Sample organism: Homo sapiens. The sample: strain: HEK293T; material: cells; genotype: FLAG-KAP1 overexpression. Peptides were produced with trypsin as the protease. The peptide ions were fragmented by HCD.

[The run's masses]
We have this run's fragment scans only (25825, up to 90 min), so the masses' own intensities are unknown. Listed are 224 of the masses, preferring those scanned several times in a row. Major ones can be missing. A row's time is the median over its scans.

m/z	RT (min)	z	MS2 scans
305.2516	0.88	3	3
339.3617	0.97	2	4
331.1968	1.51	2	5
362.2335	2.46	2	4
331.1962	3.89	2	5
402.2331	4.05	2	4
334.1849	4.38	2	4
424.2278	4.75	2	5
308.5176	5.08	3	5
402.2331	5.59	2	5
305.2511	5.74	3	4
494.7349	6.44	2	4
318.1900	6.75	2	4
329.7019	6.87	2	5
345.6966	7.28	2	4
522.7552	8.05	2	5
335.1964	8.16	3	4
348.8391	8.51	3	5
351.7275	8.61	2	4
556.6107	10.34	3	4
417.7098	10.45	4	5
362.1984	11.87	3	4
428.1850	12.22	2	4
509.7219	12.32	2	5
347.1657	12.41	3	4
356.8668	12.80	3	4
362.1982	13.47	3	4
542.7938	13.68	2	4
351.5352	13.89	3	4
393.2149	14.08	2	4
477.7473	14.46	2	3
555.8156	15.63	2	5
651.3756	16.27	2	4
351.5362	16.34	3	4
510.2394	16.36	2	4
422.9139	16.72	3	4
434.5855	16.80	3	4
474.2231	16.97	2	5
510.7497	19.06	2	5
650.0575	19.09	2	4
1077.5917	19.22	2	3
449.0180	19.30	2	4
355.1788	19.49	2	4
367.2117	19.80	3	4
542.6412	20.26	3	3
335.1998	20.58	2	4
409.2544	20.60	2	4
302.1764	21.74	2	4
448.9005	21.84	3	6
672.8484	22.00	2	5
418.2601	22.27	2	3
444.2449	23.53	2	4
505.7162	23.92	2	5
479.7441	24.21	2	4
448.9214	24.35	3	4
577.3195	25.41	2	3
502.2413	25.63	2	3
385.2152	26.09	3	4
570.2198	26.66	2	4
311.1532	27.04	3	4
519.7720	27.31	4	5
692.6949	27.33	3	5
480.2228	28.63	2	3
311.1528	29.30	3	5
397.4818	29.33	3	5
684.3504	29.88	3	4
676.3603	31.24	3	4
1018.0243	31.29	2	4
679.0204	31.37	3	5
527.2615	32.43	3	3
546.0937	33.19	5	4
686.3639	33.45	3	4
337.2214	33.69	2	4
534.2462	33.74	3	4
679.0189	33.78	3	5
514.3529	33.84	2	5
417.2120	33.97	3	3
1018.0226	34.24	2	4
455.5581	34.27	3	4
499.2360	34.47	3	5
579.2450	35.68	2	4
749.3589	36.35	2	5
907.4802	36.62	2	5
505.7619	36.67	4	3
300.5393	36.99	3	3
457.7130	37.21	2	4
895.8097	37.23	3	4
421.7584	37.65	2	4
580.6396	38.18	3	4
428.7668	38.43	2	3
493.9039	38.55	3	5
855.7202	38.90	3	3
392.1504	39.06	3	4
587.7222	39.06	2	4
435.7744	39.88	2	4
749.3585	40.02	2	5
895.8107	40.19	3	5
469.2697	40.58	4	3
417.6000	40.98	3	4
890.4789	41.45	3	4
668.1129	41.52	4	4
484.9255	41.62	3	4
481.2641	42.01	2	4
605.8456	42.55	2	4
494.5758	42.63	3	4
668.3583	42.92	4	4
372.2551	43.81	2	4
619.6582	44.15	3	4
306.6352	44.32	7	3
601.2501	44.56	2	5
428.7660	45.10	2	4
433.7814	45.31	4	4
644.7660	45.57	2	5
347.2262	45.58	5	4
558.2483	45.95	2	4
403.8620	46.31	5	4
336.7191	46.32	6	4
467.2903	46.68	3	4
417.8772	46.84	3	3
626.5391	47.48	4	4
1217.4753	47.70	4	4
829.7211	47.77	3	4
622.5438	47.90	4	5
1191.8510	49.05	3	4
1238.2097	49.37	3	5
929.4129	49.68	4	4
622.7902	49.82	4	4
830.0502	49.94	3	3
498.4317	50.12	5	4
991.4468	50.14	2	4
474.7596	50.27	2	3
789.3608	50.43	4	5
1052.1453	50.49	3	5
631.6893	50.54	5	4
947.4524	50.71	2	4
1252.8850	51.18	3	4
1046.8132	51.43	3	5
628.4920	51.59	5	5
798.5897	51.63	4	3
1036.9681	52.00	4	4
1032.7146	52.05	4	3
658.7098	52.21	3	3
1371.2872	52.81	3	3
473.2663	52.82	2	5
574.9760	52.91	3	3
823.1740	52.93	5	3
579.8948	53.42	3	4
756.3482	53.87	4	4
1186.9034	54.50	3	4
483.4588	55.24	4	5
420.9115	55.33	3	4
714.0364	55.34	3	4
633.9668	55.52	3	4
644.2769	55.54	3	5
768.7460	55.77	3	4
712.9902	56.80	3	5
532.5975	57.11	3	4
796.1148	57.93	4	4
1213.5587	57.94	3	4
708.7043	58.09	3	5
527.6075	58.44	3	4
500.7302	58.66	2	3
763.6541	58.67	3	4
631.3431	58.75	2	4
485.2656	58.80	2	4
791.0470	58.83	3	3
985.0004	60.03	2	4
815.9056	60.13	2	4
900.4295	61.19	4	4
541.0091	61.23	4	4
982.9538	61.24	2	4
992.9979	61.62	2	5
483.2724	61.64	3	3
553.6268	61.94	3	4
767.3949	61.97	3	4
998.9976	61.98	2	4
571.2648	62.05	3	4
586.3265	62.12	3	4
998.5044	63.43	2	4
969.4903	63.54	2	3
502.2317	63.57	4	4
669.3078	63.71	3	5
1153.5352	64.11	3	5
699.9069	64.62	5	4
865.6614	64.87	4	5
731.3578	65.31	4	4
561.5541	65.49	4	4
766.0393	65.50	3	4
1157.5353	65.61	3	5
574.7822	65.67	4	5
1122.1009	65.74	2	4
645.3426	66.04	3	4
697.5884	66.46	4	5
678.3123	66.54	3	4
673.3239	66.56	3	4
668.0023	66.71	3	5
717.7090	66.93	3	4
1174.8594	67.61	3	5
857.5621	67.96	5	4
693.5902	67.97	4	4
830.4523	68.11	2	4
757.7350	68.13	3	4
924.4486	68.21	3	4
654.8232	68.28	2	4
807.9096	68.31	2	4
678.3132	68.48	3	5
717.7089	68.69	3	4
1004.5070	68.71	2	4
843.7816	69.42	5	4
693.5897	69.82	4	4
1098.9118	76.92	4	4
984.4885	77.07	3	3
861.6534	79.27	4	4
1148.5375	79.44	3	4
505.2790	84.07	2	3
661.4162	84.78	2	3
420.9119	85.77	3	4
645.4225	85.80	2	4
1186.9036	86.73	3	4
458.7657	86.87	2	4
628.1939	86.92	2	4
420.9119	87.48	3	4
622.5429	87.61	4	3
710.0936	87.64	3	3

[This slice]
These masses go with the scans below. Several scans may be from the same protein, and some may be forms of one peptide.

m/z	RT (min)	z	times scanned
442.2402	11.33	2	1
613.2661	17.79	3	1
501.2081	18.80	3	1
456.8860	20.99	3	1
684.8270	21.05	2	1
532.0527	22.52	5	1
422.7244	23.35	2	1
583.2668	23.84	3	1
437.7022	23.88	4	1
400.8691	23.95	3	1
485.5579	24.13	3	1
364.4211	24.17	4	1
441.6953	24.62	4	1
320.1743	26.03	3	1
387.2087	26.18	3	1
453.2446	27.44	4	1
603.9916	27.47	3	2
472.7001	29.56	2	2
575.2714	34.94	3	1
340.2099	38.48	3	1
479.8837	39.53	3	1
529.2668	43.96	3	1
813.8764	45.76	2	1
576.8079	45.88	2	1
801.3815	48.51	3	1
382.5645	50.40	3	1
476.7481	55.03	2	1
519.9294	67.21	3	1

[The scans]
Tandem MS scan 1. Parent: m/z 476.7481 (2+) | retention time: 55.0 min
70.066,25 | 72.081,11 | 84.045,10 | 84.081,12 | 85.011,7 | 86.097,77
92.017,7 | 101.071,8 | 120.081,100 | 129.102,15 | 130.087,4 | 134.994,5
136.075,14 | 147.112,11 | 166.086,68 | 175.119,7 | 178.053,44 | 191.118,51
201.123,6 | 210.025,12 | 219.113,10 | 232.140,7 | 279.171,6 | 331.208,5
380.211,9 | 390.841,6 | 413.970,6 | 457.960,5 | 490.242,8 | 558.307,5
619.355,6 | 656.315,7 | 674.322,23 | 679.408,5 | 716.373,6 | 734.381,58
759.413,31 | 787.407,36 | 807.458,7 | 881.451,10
Explained peaks: [(166.086, "y1 +F"), (279.171, "y2 +L"), (619.355, "y5 +RPS"), (734.381, "y6 +D"), (881.451, "y7 +F"), (219.113, "b2 +AF"), (490.242, "b4 +DR"), (674.322, "b6 +PS"), (787.407, "b7 +L"), (716.373, "y6-H2O"), (656.315, "b6-H2O"), (191.118, "a2"), (759.413, "a7"), (201.123, "internal-SL"), (70.066, "immonium P"), (86.097, "immonium L/I"), (120.081, "immonium F")]
Match: AFDRPSLF
How sure: near certain

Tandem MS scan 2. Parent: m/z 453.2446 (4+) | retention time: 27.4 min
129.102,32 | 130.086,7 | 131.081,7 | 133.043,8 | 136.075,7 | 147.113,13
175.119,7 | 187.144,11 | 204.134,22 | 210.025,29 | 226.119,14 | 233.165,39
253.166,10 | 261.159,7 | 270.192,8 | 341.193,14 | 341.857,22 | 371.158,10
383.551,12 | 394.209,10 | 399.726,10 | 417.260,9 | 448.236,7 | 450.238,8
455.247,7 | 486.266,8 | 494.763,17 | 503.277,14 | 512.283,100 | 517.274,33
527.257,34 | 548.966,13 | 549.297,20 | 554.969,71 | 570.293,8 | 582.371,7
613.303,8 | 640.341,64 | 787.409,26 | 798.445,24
Explained peaks: [(147.113, "y1 +K"), (204.134, "y2 +G"), (341.193, "y3 +H"), (582.371, "y5 +KL"), (798.445, "y7 +SE"), (399.726, "y7 2+"), (512.283, "y9 2+ +PQ"), (341.857, "y9 3+"), (517.274, "y14 3+"), (554.969, "y15 3+ +L"), (261.159, "b2 +FL"), (417.260, "b3 +R"), (787.409, "b7"), (394.209, "b7 2+"), (129.102, "y1-H2O"), (130.086, "y1-NH3"), (455.247, "y8-NH3 2+"), (503.277, "y9-H2O 2+"), (233.165, "a2"), (226.119, "internal-PQ"), (270.192, "internal-LR"), (371.158, "internal-PGTD")]
Match: FLRPGTDPQSEKLHGK
How sure: near certain

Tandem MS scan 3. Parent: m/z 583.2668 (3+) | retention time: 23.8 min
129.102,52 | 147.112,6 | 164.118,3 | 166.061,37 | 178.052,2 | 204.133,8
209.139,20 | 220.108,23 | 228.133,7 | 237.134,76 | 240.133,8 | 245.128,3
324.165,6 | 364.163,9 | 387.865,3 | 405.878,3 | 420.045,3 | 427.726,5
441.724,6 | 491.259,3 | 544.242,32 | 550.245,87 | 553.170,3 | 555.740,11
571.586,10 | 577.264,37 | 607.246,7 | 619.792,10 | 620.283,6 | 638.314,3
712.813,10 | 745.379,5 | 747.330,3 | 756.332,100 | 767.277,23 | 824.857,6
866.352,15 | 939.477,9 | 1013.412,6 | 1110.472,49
Explained peaks: [(147.112, "y1 +K"), (204.133, "y2 +G"), (364.163, "y3 +C(+57.02)"), (607.246, "y5 +NE"), (767.277, "y6 +C(+57.02)"), (866.352, "y7 +V"), (1013.412, "y8 +F"), (1110.472, "y9 +P"), (555.740, "y9 2+"), (619.792, "y10 2+ +K"), (712.813, "y12 2+ +GE"), (756.332, "y13 2+ +S"), (824.857, "y14 2+ +H"), (550.245, "y14 3+"), (237.134, "b2 +VH"), (324.165, "b3 +S"), (638.314, "b6 +GEK"), (441.724, "b8 2+ +PF"), (491.259, "b9 2+ +V"), (129.102, "y1-H2O"), (747.330, "y13-H2O 2+"), (209.139, "a2"), (577.264, "prec-H2O 3+"), (245.128, "internal-PF")]
Match: VHSGEKPFVC(+57.02)NEC(+57.02)GK
How sure: near certain

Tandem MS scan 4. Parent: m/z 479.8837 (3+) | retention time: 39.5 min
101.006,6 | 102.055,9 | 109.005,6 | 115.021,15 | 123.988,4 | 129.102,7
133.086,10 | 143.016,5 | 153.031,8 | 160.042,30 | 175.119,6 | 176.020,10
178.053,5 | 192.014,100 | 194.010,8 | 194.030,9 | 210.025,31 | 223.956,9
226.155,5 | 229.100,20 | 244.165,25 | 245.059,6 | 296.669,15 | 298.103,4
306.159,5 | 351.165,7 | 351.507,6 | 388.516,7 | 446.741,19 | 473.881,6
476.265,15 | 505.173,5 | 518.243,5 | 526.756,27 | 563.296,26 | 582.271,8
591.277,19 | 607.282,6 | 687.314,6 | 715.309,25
Explained peaks: [(175.119, "y1 +R"), (296.669, "y4 2+ +FNR"), (446.741, "y7 2+ +GKD"), (526.756, "y8 2+ +C(+57.02)"), (351.507, "y8 3+"), (591.277, "y9 2+ +E"), (518.243, "y8-NH3 2+"), (582.271, "y9-H2O 2+"), (229.100, "a2"), (473.881, "prec-H2O 3+"), (102.055, "immonium E")]
Match: C(+39.99)LEC(+57.02)GKDFNRR
How sure: likely

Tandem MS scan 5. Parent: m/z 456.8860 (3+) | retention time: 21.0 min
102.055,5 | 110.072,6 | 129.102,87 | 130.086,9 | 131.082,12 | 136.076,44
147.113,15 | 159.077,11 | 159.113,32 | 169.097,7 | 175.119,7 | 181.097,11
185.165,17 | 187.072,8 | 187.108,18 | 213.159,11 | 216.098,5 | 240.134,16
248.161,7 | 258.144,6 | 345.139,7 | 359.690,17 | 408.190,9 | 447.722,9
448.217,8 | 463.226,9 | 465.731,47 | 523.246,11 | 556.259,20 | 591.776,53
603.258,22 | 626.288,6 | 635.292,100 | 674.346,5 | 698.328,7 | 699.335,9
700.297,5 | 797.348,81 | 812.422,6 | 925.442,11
Explained peaks: [(147.113, "y1 +K"), (248.161, "y2 +T"), (408.190, "y3 +C(+57.02)"), (700.297, "y5 +YE"), (797.348, "y6 +P"), (925.442, "y7 +K"), (463.226, "y7 2+"), (556.259, "y9 2+ +GE"), (591.776, "y10 2+ +A"), (635.292, "y11 2+ +S"), (187.108, "b2 +VS"), (258.144, "b3 +A"), (129.102, "y1-H2O"), (130.086, "y1-NH3"), (626.288, "y11-H2O 2+"), (169.097, "b2-H2O"), (240.134, "b3-H2O"), (603.258, "b11-NH3 2+"), (159.113, "a2"), (131.082, "internal-SA-CO"), (159.077, "internal-SA"), (187.072, "internal-GE"), (216.098, "internal-SAG"), (345.139, "internal-SAGE"), (102.055, "immonium E"), (136.076, "immonium Y")]
Match: VSAGEKPYEC(+57.02)TK
How sure: near certain

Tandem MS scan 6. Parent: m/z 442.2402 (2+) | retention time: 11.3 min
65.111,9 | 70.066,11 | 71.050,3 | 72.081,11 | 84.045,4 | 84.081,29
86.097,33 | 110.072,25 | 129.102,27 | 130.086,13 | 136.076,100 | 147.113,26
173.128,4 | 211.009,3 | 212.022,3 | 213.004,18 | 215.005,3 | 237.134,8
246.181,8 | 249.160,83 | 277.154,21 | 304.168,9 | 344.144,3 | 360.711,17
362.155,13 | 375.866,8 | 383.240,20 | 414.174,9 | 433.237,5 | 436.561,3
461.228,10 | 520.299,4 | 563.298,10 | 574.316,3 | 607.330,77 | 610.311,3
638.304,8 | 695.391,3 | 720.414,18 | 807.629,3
Explained peaks: [(147.113, "y1 +K"), (246.181, "y2 +V"), (383.240, "y3 +H"), (520.299, "y4 +H"), (607.330, "y5 +S"), (304.168, "y5 2+"), (720.414, "y6 +L"), (360.711, "y6 2+"), (277.154, "b2 +YL"), (638.304, "b5 +SHH"), (129.102, "y1-H2O"), (130.086, "y1-NH3"), (249.160, "a2"), (610.311, "a5"), (433.237, "prec-H2O 2+"), (237.134, "internal-HV"), (344.144, "internal-SHH-H2O"), (362.155, "internal-SHH"), (461.228, "internal-SHHV"), (72.081, "immonium V"), (84.081, "immonium K-NH3"), (86.097, "immonium L/I"), (110.072, "immonium H"), (136.076, "immonium Y")]
Match: YLSHHVK
How sure: very likely

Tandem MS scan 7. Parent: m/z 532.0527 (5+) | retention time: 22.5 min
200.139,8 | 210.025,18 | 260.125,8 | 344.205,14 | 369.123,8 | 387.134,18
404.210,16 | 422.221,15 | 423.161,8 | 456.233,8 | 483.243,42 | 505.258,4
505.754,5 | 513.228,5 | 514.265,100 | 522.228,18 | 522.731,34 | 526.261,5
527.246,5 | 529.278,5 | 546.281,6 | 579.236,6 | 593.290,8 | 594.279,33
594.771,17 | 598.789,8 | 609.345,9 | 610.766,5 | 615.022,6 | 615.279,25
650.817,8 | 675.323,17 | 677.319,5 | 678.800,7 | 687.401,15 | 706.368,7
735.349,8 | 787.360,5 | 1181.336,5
Explained peaks: [(456.233, "y4"), (593.290, "y5 +H"), (706.368, "y6 +L"), (422.221, "y7 2+ +H"), (514.265, "y9 2+ +PS"), (594.279, "y10 2+ +C(+57.02)"), (650.817, "y11 2+ +I"), (787.360, "y20 3+"), (200.139, "b2 +KA"), (598.789, "b11 2+"), (678.800, "b12 2+ +C(+57.02)"), (735.349, "b13 2+ +I"), (505.258, "y9-H2O 2+"), (505.754, "y9-NH3 2+")]
Match: KAPPGEEC(+57.02)KQAC(+57.02)IC(+57.02)PSHLHSHGR
How sure: very likely

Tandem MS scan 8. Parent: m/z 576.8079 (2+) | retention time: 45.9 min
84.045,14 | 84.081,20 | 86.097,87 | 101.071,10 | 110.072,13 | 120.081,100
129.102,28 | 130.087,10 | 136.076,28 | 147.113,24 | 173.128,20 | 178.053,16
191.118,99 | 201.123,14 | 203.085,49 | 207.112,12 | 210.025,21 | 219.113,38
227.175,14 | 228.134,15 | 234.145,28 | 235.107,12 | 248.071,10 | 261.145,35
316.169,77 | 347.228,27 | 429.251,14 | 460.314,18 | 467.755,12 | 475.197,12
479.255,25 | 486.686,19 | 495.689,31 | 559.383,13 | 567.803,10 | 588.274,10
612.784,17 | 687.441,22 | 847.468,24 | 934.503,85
Explained peaks: [(147.113, "y1 +K"), (234.145, "y2 +S"), (347.228, "y3 +L"), (460.314, "y4 +I"), (559.383, "y5 +V"), (687.441, "y6 +Q"), (847.468, "y7 +C(+57.02)"), (934.503, "y8 +S"), (467.755, "y8 2+"), (219.113, "b2 +AF"), (129.102, "y1-H2O"), (130.087, "y1-NH3"), (191.118, "a2"), (567.803, "prec-H2O 2+"), (173.128, "internal-LS-CO"), (201.123, "internal-LS"), (207.112, "internal-FS-CO"), (227.175, "internal-IL"), (228.134, "internal-QV"), (235.107, "internal-FS"), (248.071, "internal-SC(+57.02)"), (475.197, "internal-SC(+57.02)QV"), (84.045, "immonium Q-NH3"), (84.081, "immonium K-NH3"), (86.097, "immonium L/I"), (101.071, "immonium Q"), (120.081, "immonium F")]
Match: AFSC(+57.02)QVILSK
How sure: near certain

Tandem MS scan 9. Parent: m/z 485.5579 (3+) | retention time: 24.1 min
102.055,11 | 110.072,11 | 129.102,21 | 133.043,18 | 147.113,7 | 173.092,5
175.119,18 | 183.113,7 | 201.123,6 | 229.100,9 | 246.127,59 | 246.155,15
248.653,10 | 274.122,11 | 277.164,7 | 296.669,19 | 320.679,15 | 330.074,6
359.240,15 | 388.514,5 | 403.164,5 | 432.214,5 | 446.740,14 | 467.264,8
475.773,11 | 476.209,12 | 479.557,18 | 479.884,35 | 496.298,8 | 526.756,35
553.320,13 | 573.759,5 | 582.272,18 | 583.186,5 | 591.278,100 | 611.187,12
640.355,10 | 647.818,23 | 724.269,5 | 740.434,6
Explained peaks: [(175.119, "y1 +R"), (296.669, "y4 2+ +FNR"), (446.740, "y7 2+ +GKD"), (526.756, "y8 2+ +C(+57.02)"), (591.278, "y9 2+ +E"), (647.818, "y10 2+ +L"), (432.214, "y10 3+"), (274.122, "b2 +C(+57.02)L"), (403.164, "b3 +E"), (582.272, "y9-H2O 2+"), (133.043, "a1"), (246.127, "a2"), (479.557, "prec-H2O 3+"), (479.884, "prec-NH3 3+"), (102.055, "immonium E")]
Match: C(+57.02)LEC(+57.02)GKDFNRR
How sure: near certain

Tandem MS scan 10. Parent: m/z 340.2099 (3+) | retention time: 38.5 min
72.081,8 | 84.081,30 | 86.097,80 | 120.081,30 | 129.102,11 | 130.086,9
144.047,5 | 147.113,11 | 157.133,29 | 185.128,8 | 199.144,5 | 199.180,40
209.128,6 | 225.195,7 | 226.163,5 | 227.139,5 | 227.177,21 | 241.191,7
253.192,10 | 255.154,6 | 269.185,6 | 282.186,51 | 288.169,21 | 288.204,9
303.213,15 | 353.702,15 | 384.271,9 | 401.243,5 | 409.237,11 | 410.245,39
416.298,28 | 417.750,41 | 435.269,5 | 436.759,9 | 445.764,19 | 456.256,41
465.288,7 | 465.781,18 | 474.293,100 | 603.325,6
Explained peaks: [(147.113, "y1 +K"), (303.213, "y2 +R"), (416.298, "y3 +L"), (282.186, "y4 2+ +F"), (417.750, "y6 2+ +RD"), (474.293, "y7 2+ +L"), (185.128, "b2 +AL"), (456.256, "b4 +RD"), (603.325, "b5 +F"), (436.759, "b7 2+ +LR"), (129.102, "y1-H2O"), (130.086, "y1-NH3"), (409.237, "y6-NH3 2+"), (465.288, "y7-H2O 2+"), (465.781, "y7-NH3 2+"), (157.133, "a2"), (84.081, "immonium K-NH3"), (86.097, "immonium L/I"), (120.081, "immonium F")]
Match: ALRDFLRK
How sure: near certain

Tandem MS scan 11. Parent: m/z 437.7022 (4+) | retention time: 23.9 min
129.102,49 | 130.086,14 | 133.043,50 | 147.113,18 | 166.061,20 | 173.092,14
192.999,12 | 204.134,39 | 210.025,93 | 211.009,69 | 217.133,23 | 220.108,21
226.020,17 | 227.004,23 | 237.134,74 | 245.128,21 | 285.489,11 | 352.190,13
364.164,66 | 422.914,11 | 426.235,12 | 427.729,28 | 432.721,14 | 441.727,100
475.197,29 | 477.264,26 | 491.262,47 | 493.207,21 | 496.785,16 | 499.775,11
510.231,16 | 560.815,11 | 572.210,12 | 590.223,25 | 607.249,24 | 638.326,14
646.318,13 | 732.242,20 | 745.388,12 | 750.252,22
Same neutral mass as scan 3, at another charge and at about the same time. The peaks in common include scan 3's b2, b6, b8 2+, b9 2+, y1, y2, y3 and y5.
Explained peaks: [(147.113, "y1 +K"), (204.134, "y2 +G"), (364.164, "y3 +C(+57.02)"), (493.207, "y4 +E"), (607.249, "y5 +N"), (237.134, "b2 +VH"), (510.231, "b5 +SGE"), (638.326, "b6 +K"), (441.727, "b8 2+ +PF"), (491.262, "b9 2+ +V"), (129.102, "y1-H2O"), (130.086, "y1-NH3"), (475.197, "y4-H2O"), (590.223, "y5-NH3"), (750.252, "y6-NH3"), (432.721, "b8-H2O 2+"), (217.133, "internal-PF-CO"), (245.128, "internal-PF"), (133.043, "immonium C(cam)")]
Match: VHSGEKPFVC(+57.02)NEC(+57.02)GK
How sure: near certain

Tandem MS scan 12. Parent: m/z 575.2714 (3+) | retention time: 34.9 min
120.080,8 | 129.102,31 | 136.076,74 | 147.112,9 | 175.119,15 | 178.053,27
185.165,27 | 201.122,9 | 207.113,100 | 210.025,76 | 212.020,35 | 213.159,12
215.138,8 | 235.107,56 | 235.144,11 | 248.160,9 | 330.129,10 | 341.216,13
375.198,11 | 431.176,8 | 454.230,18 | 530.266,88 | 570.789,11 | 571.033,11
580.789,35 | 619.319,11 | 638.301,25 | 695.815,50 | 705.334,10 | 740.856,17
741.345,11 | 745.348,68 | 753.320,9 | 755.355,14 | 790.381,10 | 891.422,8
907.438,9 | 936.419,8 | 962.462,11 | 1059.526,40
Explained peaks: [(175.119, "y1 +R"), (375.198, "y3 +AE"), (891.422, "y7"), (962.462, "y8 +A"), (1059.526, "y9 +P"), (530.266, "y9 2+"), (580.789, "y10 2+ +T"), (638.301, "y11 2+ +D"), (695.815, "y12 2+ +D"), (745.348, "y13 2+ +V"), (235.107, "b2 +AY"), (207.113, "a2"), (330.129, "internal-VDD"), (431.176, "internal-VDDT"), (136.076, "immonium Y")]
Match: AYVDDTPAEQMKAER
How sure: near certain

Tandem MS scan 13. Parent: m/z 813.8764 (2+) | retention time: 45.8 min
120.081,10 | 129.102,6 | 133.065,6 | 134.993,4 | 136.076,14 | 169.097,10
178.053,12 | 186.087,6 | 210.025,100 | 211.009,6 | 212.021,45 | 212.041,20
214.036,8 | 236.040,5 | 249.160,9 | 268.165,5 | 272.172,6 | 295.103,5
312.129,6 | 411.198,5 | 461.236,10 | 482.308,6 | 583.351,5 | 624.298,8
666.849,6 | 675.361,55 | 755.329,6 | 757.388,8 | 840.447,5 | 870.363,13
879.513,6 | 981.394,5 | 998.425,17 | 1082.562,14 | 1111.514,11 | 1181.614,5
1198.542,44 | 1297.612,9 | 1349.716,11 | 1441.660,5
Explained peaks: [(461.236, "y4"), (624.298, "y5 +Y"), (755.329, "y6 +M"), (870.363, "y7 +D"), (998.425, "y8 +Q"), (1111.514, "y9 +L"), (1198.542, "y10 +S"), (1297.612, "y11 +V"), (1441.660, "y13 +GS"), (186.087, "b2 +AN"), (757.388, "b8"), (129.102, "y1-H2O"), (981.394, "y8-NH3"), (312.129, "b4-H2O"), (411.198, "b5-H2O"), (136.076, "immonium Y")]
Match: ANGSVSLQDMYGQEK
How sure: near certain

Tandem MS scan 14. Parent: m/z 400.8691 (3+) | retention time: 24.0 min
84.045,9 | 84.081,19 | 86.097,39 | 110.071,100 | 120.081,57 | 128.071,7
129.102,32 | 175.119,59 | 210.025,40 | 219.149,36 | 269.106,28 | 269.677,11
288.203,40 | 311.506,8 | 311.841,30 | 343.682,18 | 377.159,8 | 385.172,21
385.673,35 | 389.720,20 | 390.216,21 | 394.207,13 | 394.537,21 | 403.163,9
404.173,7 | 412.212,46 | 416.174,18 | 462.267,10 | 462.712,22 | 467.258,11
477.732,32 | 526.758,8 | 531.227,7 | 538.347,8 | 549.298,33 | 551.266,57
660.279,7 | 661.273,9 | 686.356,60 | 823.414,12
Explained peaks: [(175.119, "y1 +R"), (462.267, "y4 +SLS"), (549.298, "y5 +S"), (686.356, "y6 +H"), (343.682, "y6 2+"), (823.414, "y7 +H"), (412.212, "y7 2+"), (477.732, "y8 2+ +M"), (551.266, "y9 2+ +F"), (219.149, "a2"), (269.106, "internal-MH"), (416.174, "internal-FMH"), (86.097, "immonium L/I"), (110.071, "immonium H"), (120.081, "immonium F")]
Match: VFMHHSSLSR
How sure: near certain

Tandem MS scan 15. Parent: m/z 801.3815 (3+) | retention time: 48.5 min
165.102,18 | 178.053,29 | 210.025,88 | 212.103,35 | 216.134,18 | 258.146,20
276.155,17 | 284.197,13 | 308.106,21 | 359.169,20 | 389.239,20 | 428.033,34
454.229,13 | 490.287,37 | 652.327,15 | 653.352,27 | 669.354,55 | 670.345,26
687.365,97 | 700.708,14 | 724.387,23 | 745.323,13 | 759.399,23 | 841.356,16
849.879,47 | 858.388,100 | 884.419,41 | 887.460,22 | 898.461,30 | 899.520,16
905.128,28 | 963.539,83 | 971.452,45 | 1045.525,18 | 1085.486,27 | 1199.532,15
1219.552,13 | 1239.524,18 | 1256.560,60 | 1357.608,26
Explained peaks: [(276.155, "y2 +EK"), (389.239, "y3 +L"), (490.287, "y4 +T"), (653.352, "y5 +Y"), (724.387, "y6 +A"), (884.419, "y7 +C(+57.02)"), (971.452, "y8 +S"), (1085.486, "y9 +N"), (1199.532, "y10 +N"), (1256.560, "y11 +G"), (1357.608, "y12 +T"), (858.388, "y15 2+ +PNF"), (216.134, "b2 +SK"), (687.365, "b6"), (898.461, "b8 +PN"), (1045.525, "b9 +F"), (258.146, "y2-H2O"), (1239.524, "y11-NH3"), (849.879, "y15-NH3 2+"), (669.354, "b6-H2O"), (670.345, "b6-NH3"), (212.103, "internal-PN"), (359.169, "internal-PNF")]
Match: SKEQTIPNFTGNNSC(+57.02)AYTLEK
How sure: near certain

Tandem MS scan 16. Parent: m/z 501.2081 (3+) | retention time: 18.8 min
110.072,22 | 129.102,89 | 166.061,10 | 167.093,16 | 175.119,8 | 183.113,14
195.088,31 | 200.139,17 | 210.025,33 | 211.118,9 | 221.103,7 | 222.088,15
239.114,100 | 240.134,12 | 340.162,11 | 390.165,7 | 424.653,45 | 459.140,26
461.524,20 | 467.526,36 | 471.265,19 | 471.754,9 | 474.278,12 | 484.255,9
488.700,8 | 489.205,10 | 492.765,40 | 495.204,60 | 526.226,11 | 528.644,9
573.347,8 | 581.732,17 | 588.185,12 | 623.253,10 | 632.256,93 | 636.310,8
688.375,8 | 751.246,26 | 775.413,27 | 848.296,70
Explained peaks: [(588.185, "y4"), (751.246, "y5 +Y"), (848.296, "y6 +P"), (424.653, "y6 2+"), (488.700, "y7 2+ +K"), (581.732, "y9 2+ +GE"), (632.256, "y10 2+ +T"), (467.526, "y11 3+ +H"), (239.114, "b2 +TH"), (340.162, "b3 +T"), (526.226, "b5 +GE"), (129.102, "y1-H2O"), (623.253, "y10-H2O 2+"), (221.103, "b2-H2O"), (636.310, "b6-H2O"), (211.118, "a2"), (495.204, "prec-H2O 3+"), (110.072, "immonium H")]
Match: THTGEKPYEC(+57.02)NK, carrying a calcium ion in place of two protons (+37.947 Da) at an undetermined site
How sure: very likely

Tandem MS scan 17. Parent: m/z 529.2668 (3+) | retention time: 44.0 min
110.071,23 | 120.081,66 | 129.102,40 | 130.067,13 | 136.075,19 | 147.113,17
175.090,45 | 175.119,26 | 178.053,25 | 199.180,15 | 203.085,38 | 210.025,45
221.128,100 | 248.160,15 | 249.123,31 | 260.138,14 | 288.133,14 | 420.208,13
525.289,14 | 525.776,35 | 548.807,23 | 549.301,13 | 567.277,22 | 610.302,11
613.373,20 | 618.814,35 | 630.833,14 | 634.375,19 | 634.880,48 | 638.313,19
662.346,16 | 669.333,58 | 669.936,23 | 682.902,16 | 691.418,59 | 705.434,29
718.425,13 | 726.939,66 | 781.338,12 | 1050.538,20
Explained peaks: [(175.119, "y1 +R"), (525.289, "y4 +NHV"), (662.346, "y5 +H"), (1050.538, "y9"), (525.776, "y9 2+"), (618.814, "y10 2+ +W"), (669.333, "y11 2+ +T"), (249.123, "b2 +TF"), (610.302, "y10-NH3 2+"), (221.128, "a2"), (110.071, "immonium H"), (120.081, "immonium F")]
Match: TFTWSSTLHNHVR
How sure: near certain

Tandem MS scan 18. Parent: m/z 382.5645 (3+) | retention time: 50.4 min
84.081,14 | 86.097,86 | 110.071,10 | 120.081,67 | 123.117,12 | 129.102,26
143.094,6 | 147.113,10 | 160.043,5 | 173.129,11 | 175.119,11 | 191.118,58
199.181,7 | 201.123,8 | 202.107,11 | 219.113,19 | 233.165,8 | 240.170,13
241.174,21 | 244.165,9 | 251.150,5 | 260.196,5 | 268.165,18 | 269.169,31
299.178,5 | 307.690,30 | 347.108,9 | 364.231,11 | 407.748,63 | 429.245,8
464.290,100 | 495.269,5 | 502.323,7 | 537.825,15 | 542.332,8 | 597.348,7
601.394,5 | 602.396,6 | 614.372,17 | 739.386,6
Explained peaks: [(175.119, "y1 +R"), (614.372, "y5"), (307.690, "y5 2+"), (364.231, "y6 2+ +L"), (407.748, "y7 2+ +S"), (464.290, "y8 2+ +I"), (537.825, "y9 2+ +F"), (219.113, "b2 +AF"), (597.348, "y5-NH3"), (299.178, "y5-NH3 2+"), (191.118, "a2"), (173.129, "internal-IS-CO"), (201.123, "internal-IS"), (86.097, "immonium L/I"), (120.081, "immonium F")]
Match: AFISLPSVRR
How sure: near certain

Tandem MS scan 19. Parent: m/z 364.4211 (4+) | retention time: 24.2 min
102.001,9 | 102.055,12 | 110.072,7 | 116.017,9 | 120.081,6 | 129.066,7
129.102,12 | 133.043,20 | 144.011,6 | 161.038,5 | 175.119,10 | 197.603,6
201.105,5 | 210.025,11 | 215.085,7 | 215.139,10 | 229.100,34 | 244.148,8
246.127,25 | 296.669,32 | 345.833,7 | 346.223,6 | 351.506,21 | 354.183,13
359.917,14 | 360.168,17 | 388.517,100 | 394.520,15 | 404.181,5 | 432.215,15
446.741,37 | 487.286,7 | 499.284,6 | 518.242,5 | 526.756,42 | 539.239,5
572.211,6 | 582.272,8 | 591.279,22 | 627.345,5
The same neutral mass as scan 9, at another charge and at about the same time. Shared peaks include scan 9's y1, y4 2+, y7 2+, y8 2+, y9 2+ and y10 3+.
Explained peaks: [(175.119, "y1 +R"), (296.669, "y4 2+ +FNR"), (354.183, "y5 2+ +D"), (446.741, "y7 2+ +GK"), (526.756, "y8 2+ +C(+57.02)"), (351.506, "y8 3+"), (591.279, "y9 2+ +E"), (394.520, "y9 3+"), (432.215, "y10 3+ +L"), (518.242, "y8-NH3 2+"), (582.272, "y9-H2O 2+"), (133.043, "a1"), (246.127, "a2"), (359.917, "prec-H2O 4+"), (360.168, "prec-NH3 4+"), (102.055, "immonium E"), (120.081, "immonium F")]
Match: C(+57.02)LEC(+57.02)GKDFNRR
How sure: near certain

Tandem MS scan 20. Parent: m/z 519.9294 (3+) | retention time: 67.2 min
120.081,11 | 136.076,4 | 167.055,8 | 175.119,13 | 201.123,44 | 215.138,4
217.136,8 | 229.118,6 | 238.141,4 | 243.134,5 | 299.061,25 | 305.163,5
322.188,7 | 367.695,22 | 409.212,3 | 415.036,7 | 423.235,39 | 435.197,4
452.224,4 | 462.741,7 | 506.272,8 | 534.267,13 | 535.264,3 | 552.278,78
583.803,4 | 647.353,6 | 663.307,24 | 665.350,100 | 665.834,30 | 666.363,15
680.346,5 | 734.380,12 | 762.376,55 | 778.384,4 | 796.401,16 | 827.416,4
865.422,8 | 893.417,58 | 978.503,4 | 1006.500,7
Explained peaks: [(175.119, "y1 +R"), (322.188, "y2 +F"), (423.235, "y3 +T"), (552.278, "y4 +E"), (796.401, "y6 +ML"), (583.803, "y9 2+ +RDV"), (229.118, "b2 +DL"), (663.307, "b5 +YRD"), (762.376, "b6 +V"), (893.417, "b7 +M"), (1006.500, "b8 +L"), (305.163, "y2-NH3"), (534.267, "y4-H2O"), (647.353, "y5-H2O"), (778.384, "y6-H2O"), (201.123, "a2"), (734.380, "a6"), (865.422, "a7"), (978.503, "a8"), (215.138, "internal-LE-CO"), (243.134, "internal-LE"), (435.197, "internal-YRD"), (120.081, "immonium F"), (136.076, "immonium Y")]
Match: DLYRDVMLETFR
How sure: near certain

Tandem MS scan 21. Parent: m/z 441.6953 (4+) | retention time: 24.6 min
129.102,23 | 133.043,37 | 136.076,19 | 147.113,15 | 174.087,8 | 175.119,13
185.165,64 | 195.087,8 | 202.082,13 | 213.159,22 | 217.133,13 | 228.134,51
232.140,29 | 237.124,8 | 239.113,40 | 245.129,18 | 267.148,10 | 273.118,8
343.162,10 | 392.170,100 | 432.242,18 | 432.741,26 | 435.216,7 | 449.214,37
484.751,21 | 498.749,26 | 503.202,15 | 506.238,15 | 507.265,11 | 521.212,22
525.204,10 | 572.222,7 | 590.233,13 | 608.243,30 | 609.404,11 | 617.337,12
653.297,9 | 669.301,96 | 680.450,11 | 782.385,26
Explained peaks: [(175.119, "y1 +R"), (232.140, "y2 +G"), (392.170, "y3 +C(+57.02)"), (521.212, "y4 +E"), (608.243, "y5 +S"), (239.113, "b2 +TH"), (525.204, "b5 +NGD"), (653.297, "b6 +K"), (449.214, "b8 2+ +PF"), (498.749, "b9 2+ +V"), (503.202, "y4-H2O"), (590.233, "y5-H2O"), (133.043, "immonium C(cam)")]
Match: THNGDKPFVC(+57.02)SEC(+57.02)GR
How sure: near certain

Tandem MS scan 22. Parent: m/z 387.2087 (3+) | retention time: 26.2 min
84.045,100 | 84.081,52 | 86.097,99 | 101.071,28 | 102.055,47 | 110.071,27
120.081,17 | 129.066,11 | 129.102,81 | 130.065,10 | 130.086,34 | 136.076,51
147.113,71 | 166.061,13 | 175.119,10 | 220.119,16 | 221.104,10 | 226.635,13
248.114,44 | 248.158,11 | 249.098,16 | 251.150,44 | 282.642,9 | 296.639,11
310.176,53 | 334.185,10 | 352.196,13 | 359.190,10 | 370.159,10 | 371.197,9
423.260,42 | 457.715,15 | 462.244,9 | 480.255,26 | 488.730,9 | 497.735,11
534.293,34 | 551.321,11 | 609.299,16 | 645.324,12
Explained peaks: [(147.113, "y1 +K"), (310.176, "y2 +Y"), (423.260, "y3 +L"), (551.321, "y4 +Q"), (251.150, "b2 +IH"), (352.196, "b3 +T"), (480.255, "b4 +Q"), (609.299, "b5 +E"), (129.102, "y1-H2O"), (130.086, "y1-NH3"), (534.293, "y4-NH3"), (334.185, "b3-H2O"), (462.244, "b4-H2O"), (296.639, "b5-NH3 2+"), (84.045, "immonium E-H2O"), (84.081, "immonium K-NH3"), (86.097, "immonium L/I"), (101.071, "immonium Q"), (102.055, "immonium E"), (110.071, "immonium H"), (136.076, "immonium Y")]
Match: IHTQEQLYK
How sure: near certain

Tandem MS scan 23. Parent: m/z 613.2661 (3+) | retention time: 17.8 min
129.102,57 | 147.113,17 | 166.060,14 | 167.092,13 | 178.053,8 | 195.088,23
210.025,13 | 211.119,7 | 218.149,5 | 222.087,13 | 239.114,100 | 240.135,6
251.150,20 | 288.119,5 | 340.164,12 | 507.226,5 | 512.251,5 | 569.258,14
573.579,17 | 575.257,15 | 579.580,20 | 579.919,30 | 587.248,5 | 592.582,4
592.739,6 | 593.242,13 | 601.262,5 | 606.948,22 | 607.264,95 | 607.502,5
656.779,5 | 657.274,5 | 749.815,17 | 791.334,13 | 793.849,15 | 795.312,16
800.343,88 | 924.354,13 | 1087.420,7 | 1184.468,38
Explained peaks: [(147.113, "y1 +K"), (218.149, "y2 +A"), (507.226, "y4 +EC(+57.02)"), (795.312, "y6 +C(+57.02)Q"), (924.354, "y7 +E"), (1087.420, "y8 +Y"), (1184.468, "y9 +P"), (592.739, "y9 2+"), (656.779, "y10 2+ +K"), (749.815, "y12 2+ +GE"), (800.343, "y13 2+ +T"), (579.580, "y14 3+ +H"), (239.114, "b2 +TH"), (340.164, "b3 +T"), (129.102, "y1-H2O"), (791.334, "y13-H2O 2+"), (657.274, "b11-H2O 2+"), (211.119, "a2"), (607.264, "prec-H2O 3+"), (288.119, "internal-TGE"), (579.919, "y14 3+ isotope")]
Match: THTGEKPYEC(+57.02)QEC(+57.02)AK
How sure: near certain

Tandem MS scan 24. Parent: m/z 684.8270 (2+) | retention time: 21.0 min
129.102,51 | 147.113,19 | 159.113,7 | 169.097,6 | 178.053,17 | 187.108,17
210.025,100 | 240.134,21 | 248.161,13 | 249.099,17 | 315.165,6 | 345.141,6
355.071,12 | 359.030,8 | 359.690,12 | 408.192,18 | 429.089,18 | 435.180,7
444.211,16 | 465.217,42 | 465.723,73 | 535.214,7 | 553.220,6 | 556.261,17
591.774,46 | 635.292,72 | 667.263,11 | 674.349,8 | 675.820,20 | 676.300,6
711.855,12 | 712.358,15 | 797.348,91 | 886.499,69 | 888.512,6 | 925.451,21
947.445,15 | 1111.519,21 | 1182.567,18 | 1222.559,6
Same neutral mass as scan 5, at another charge and at about the same time. Recurring here: scan 5's y1, y2, y3, y6, y7, y9 2+, y10 2+ and y11 2+.
Explained peaks: [(147.113, "y1 +K"), (248.161, "y2 +T"), (408.192, "y3 +C(+57.02)"), (797.348, "y6 +PYE"), (925.451, "y7 +K"), (1111.519, "y9 +GE"), (556.261, "y9 2+"), (1182.567, "y10 +A"), (591.774, "y10 2+"), (635.292, "y11 2+ +S"), (187.108, "b2 +VS"), (315.165, "b4 +AG"), (444.211, "b5 +E"), (1222.559, "b11"), (129.102, "y1-H2O"), (169.097, "b2-H2O"), (240.134, "b3-H2O"), (159.113, "a2"), (675.820, "prec-H2O 2+"), (345.141, "internal-SAGE")]
Match: VSAGEKPYEC(+57.02)TK
How sure: near certain

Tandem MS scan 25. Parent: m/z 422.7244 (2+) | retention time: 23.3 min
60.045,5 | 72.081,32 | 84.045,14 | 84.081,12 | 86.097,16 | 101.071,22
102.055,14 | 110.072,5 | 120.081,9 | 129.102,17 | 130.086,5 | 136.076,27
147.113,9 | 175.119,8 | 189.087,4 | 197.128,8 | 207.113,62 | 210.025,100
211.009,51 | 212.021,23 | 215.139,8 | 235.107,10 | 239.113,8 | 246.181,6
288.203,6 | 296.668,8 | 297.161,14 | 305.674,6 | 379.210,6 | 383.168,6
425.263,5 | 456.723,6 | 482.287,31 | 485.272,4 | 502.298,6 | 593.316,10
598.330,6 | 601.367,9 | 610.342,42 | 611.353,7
Explained peaks: [(175.119, "y1 +R"), (288.203, "y2 +L"), (425.263, "y3 +H"), (482.287, "y4 +G"), (610.342, "y5 +Q"), (305.674, "y5 2+"), (379.210, "y6 2+ +F"), (235.107, "b2 +SF"), (593.316, "y5-NH3"), (297.161, "y5-NH3 2+"), (60.045, "a1"), (207.113, "a2"), (84.045, "immonium Q-NH3"), (86.097, "immonium L/I"), (101.071, "immonium Q"), (110.072, "immonium H"), (120.081, "immonium F")]
Match: SFQGHLR
How sure: near certain

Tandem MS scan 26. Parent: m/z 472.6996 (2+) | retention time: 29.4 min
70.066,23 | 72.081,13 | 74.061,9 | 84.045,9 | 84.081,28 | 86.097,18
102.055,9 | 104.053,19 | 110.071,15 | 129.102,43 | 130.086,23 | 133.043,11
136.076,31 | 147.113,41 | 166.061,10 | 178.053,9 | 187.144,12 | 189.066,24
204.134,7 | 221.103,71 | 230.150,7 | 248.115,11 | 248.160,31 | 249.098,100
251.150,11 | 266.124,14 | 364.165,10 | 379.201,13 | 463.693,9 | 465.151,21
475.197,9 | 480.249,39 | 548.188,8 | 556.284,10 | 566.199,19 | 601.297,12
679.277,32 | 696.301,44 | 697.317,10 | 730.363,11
Explained peaks: [(147.113, "y1 +K"), (204.134, "y2 +G"), (364.165, "y3 +C(+57.02)"), (129.102, "y1-H2O"), (130.086, "y1-NH3"), (475.197, "y4-H2O"), (463.693, "prec-H2O 2+"), (84.045, "immonium E-H2O"), (84.081, "immonium K-NH3"), (102.055, "immonium E"), (133.043, "immonium C(cam)"), (136.076, "immonium Y")]
Match: KC(+57.02)YEC(+57.02)GK
How sure: toss-up

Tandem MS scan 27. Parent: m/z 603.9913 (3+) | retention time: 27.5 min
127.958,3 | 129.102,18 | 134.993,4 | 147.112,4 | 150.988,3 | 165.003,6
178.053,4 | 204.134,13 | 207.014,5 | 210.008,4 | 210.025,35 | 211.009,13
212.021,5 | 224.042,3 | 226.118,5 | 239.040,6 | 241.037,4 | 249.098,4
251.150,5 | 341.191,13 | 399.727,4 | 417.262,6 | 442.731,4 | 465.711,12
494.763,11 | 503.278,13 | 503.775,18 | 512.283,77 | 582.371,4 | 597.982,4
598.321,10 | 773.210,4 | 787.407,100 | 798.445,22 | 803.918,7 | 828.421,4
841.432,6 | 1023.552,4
The same neutral mass as scan 2, in a different charge state and at about the same time. Shared peaks include that scan's b7, y1, y2, y3, y5, y7, y7 2+ and y9 2+.
Explained peaks: [(147.112, "y1 +K"), (204.134, "y2 +G"), (341.191, "y3 +H"), (582.371, "y5 +KL"), (798.445, "y7 +SE"), (399.727, "y7 2+"), (1023.552, "y9 +PQ"), (512.283, "y9 2+"), (417.262, "b3 +FLR"), (787.407, "b7"), (442.731, "b8 2+ +P"), (803.918, "b14 2+"), (129.102, "y1-H2O"), (503.278, "y9-H2O 2+"), (503.775, "y9-NH3 2+"), (597.982, "prec-H2O 3+"), (598.321, "prec-NH3 3+"), (226.118, "internal-PQ"), (251.150, "internal-LH")]
Match: FLRPGTDPQSEKLHGK
How sure: near certain

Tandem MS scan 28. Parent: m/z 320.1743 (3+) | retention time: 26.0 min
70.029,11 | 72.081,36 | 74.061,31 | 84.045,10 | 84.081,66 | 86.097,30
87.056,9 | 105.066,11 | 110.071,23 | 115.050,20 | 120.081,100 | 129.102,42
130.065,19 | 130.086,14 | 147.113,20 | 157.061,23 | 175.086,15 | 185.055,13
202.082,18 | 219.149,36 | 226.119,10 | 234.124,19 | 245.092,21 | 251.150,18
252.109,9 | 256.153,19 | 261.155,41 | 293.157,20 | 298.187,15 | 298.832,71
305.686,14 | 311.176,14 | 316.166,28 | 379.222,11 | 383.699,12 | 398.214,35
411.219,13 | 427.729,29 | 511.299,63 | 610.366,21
Explained peaks: [(147.113, "y1 +K"), (74.061, "y1 2+"), (261.155, "y2 +N"), (398.214, "y3 +H"), (511.299, "y4 +L"), (256.153, "y4 2+"), (610.366, "y5 +V"), (305.686, "y5 2+"), (379.222, "y6 2+ +F"), (202.082, "b2 +SN"), (129.102, "y1-H2O"), (130.086, "y1-NH3"), (427.729, "y7-NH3 2+"), (185.055, "b2-NH3"), (251.150, "internal-LH"), (252.109, "internal-HN"), (72.081, "immonium V"), (84.081, "immonium K-NH3"), (86.097, "immonium L/I"), (87.056, "immonium N"), (110.071, "immonium H"), (120.081, "immonium F")]
Match: SNFVLHNK
How sure: near certain

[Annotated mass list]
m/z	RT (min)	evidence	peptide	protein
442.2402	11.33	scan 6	YLSHHVK	ZNF57
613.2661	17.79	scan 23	THTGEKPYEC(+57.02)QEC(+57.02)AK	ZNF564
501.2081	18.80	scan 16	THTGEKPYEC(+57.02)NK with a calcium ion in place of two protons (+37.947 Da) (unlocalised)	ZNF564 (or a close relative)
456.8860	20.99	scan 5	VSAGEKPYEC(+57.02)TK	ZNF57
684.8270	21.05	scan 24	VSAGEKPYEC(+57.02)TK	ZNF57
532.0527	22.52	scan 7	KAPPGEEC(+57.02)KQAC(+57.02)IC(+57.02)PSHLHSHGR	ZNF57
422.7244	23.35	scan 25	SFQGHLR	ZNF57
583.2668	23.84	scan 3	VHSGEKPFVC(+57.02)NEC(+57.02)GK	ZNF460
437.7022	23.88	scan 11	VHSGEKPFVC(+57.02)NEC(+57.02)GK	ZNF460
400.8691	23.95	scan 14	VFMHHSSLSR	ZNF564
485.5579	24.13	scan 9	C(+57.02)LEC(+57.02)GKDFNRR	ZNF460
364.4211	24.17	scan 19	C(+57.02)LEC(+57.02)GKDFNRR	ZNF460
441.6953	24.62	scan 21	THNGDKPFVC(+57.02)SEC(+57.02)GR	ZNF460
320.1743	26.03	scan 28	SNFVLHNK	ZNF460
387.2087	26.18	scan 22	IHTQEQLYK	ZNF57
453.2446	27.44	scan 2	FLRPGTDPQSEKLHGK	ZNF460
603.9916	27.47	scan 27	FLRPGTDPQSEKLHGK	ZNF460
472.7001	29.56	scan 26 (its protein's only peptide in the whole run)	KC(+57.02)YEC(+57.02)GK (uncertain)	ZNF347 (or a close relative), if the peptide is right (rests on one peptide)
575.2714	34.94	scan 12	AYVDDTPAEQMKAER	EPRS1
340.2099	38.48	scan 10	ALRDFLRK	CBR1 (or a close relative)
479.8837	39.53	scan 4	C(+39.99)LEC(+57.02)GKDFNRR (uncertain)	ZNF460, if the peptide is right
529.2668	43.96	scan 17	TFTWSSTLHNHVR	ZNF57
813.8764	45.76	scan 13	ANGSVSLQDMYGQEK	ZNF57
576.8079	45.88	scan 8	AFSC(+57.02)QVILSK	ZNF57
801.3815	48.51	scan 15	SKEQTIPNFTGNNSC(+57.02)AYTLEK	ZNF57
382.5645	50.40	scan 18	AFISLPSVRR	ZNF564
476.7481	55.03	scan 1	AFDRPSLF	ZNF564
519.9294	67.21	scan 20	DLYRDVMLETFR	ZNF57

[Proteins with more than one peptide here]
- Scans 1, 14, 16, 18 and 23: 5 peptides of Zinc finger protein 564 (ZNF564, Q8TBZ8). These scans cover residues 111-120, 177-186, 205-212, 218-232 and 330-341 of its 553 residues. 1 of the peptides could also come from a close relative.
- Scans 2, 3, 9, 11, 19, 21, 27 and 28: 5 peptides of Zinc finger protein 460 (ZNF460, Q14592). These scans cover residues 106-121, 226-236, 245-259, 273-287 and 293-300 of its 562 residues. Scan 4 may belong here too.
- Scans 5, 6, 7, 8, 13, 15, 17, 20, 22, 24 and 25: 10 peptides of Zinc finger protein 57 (ZNF57, Q68EA5). These scans cover residues 27-38, 51-86, 133-144, 166-188, 210-216, 350-356, 385-393, 484-496 and 540-549 of its 555 residues.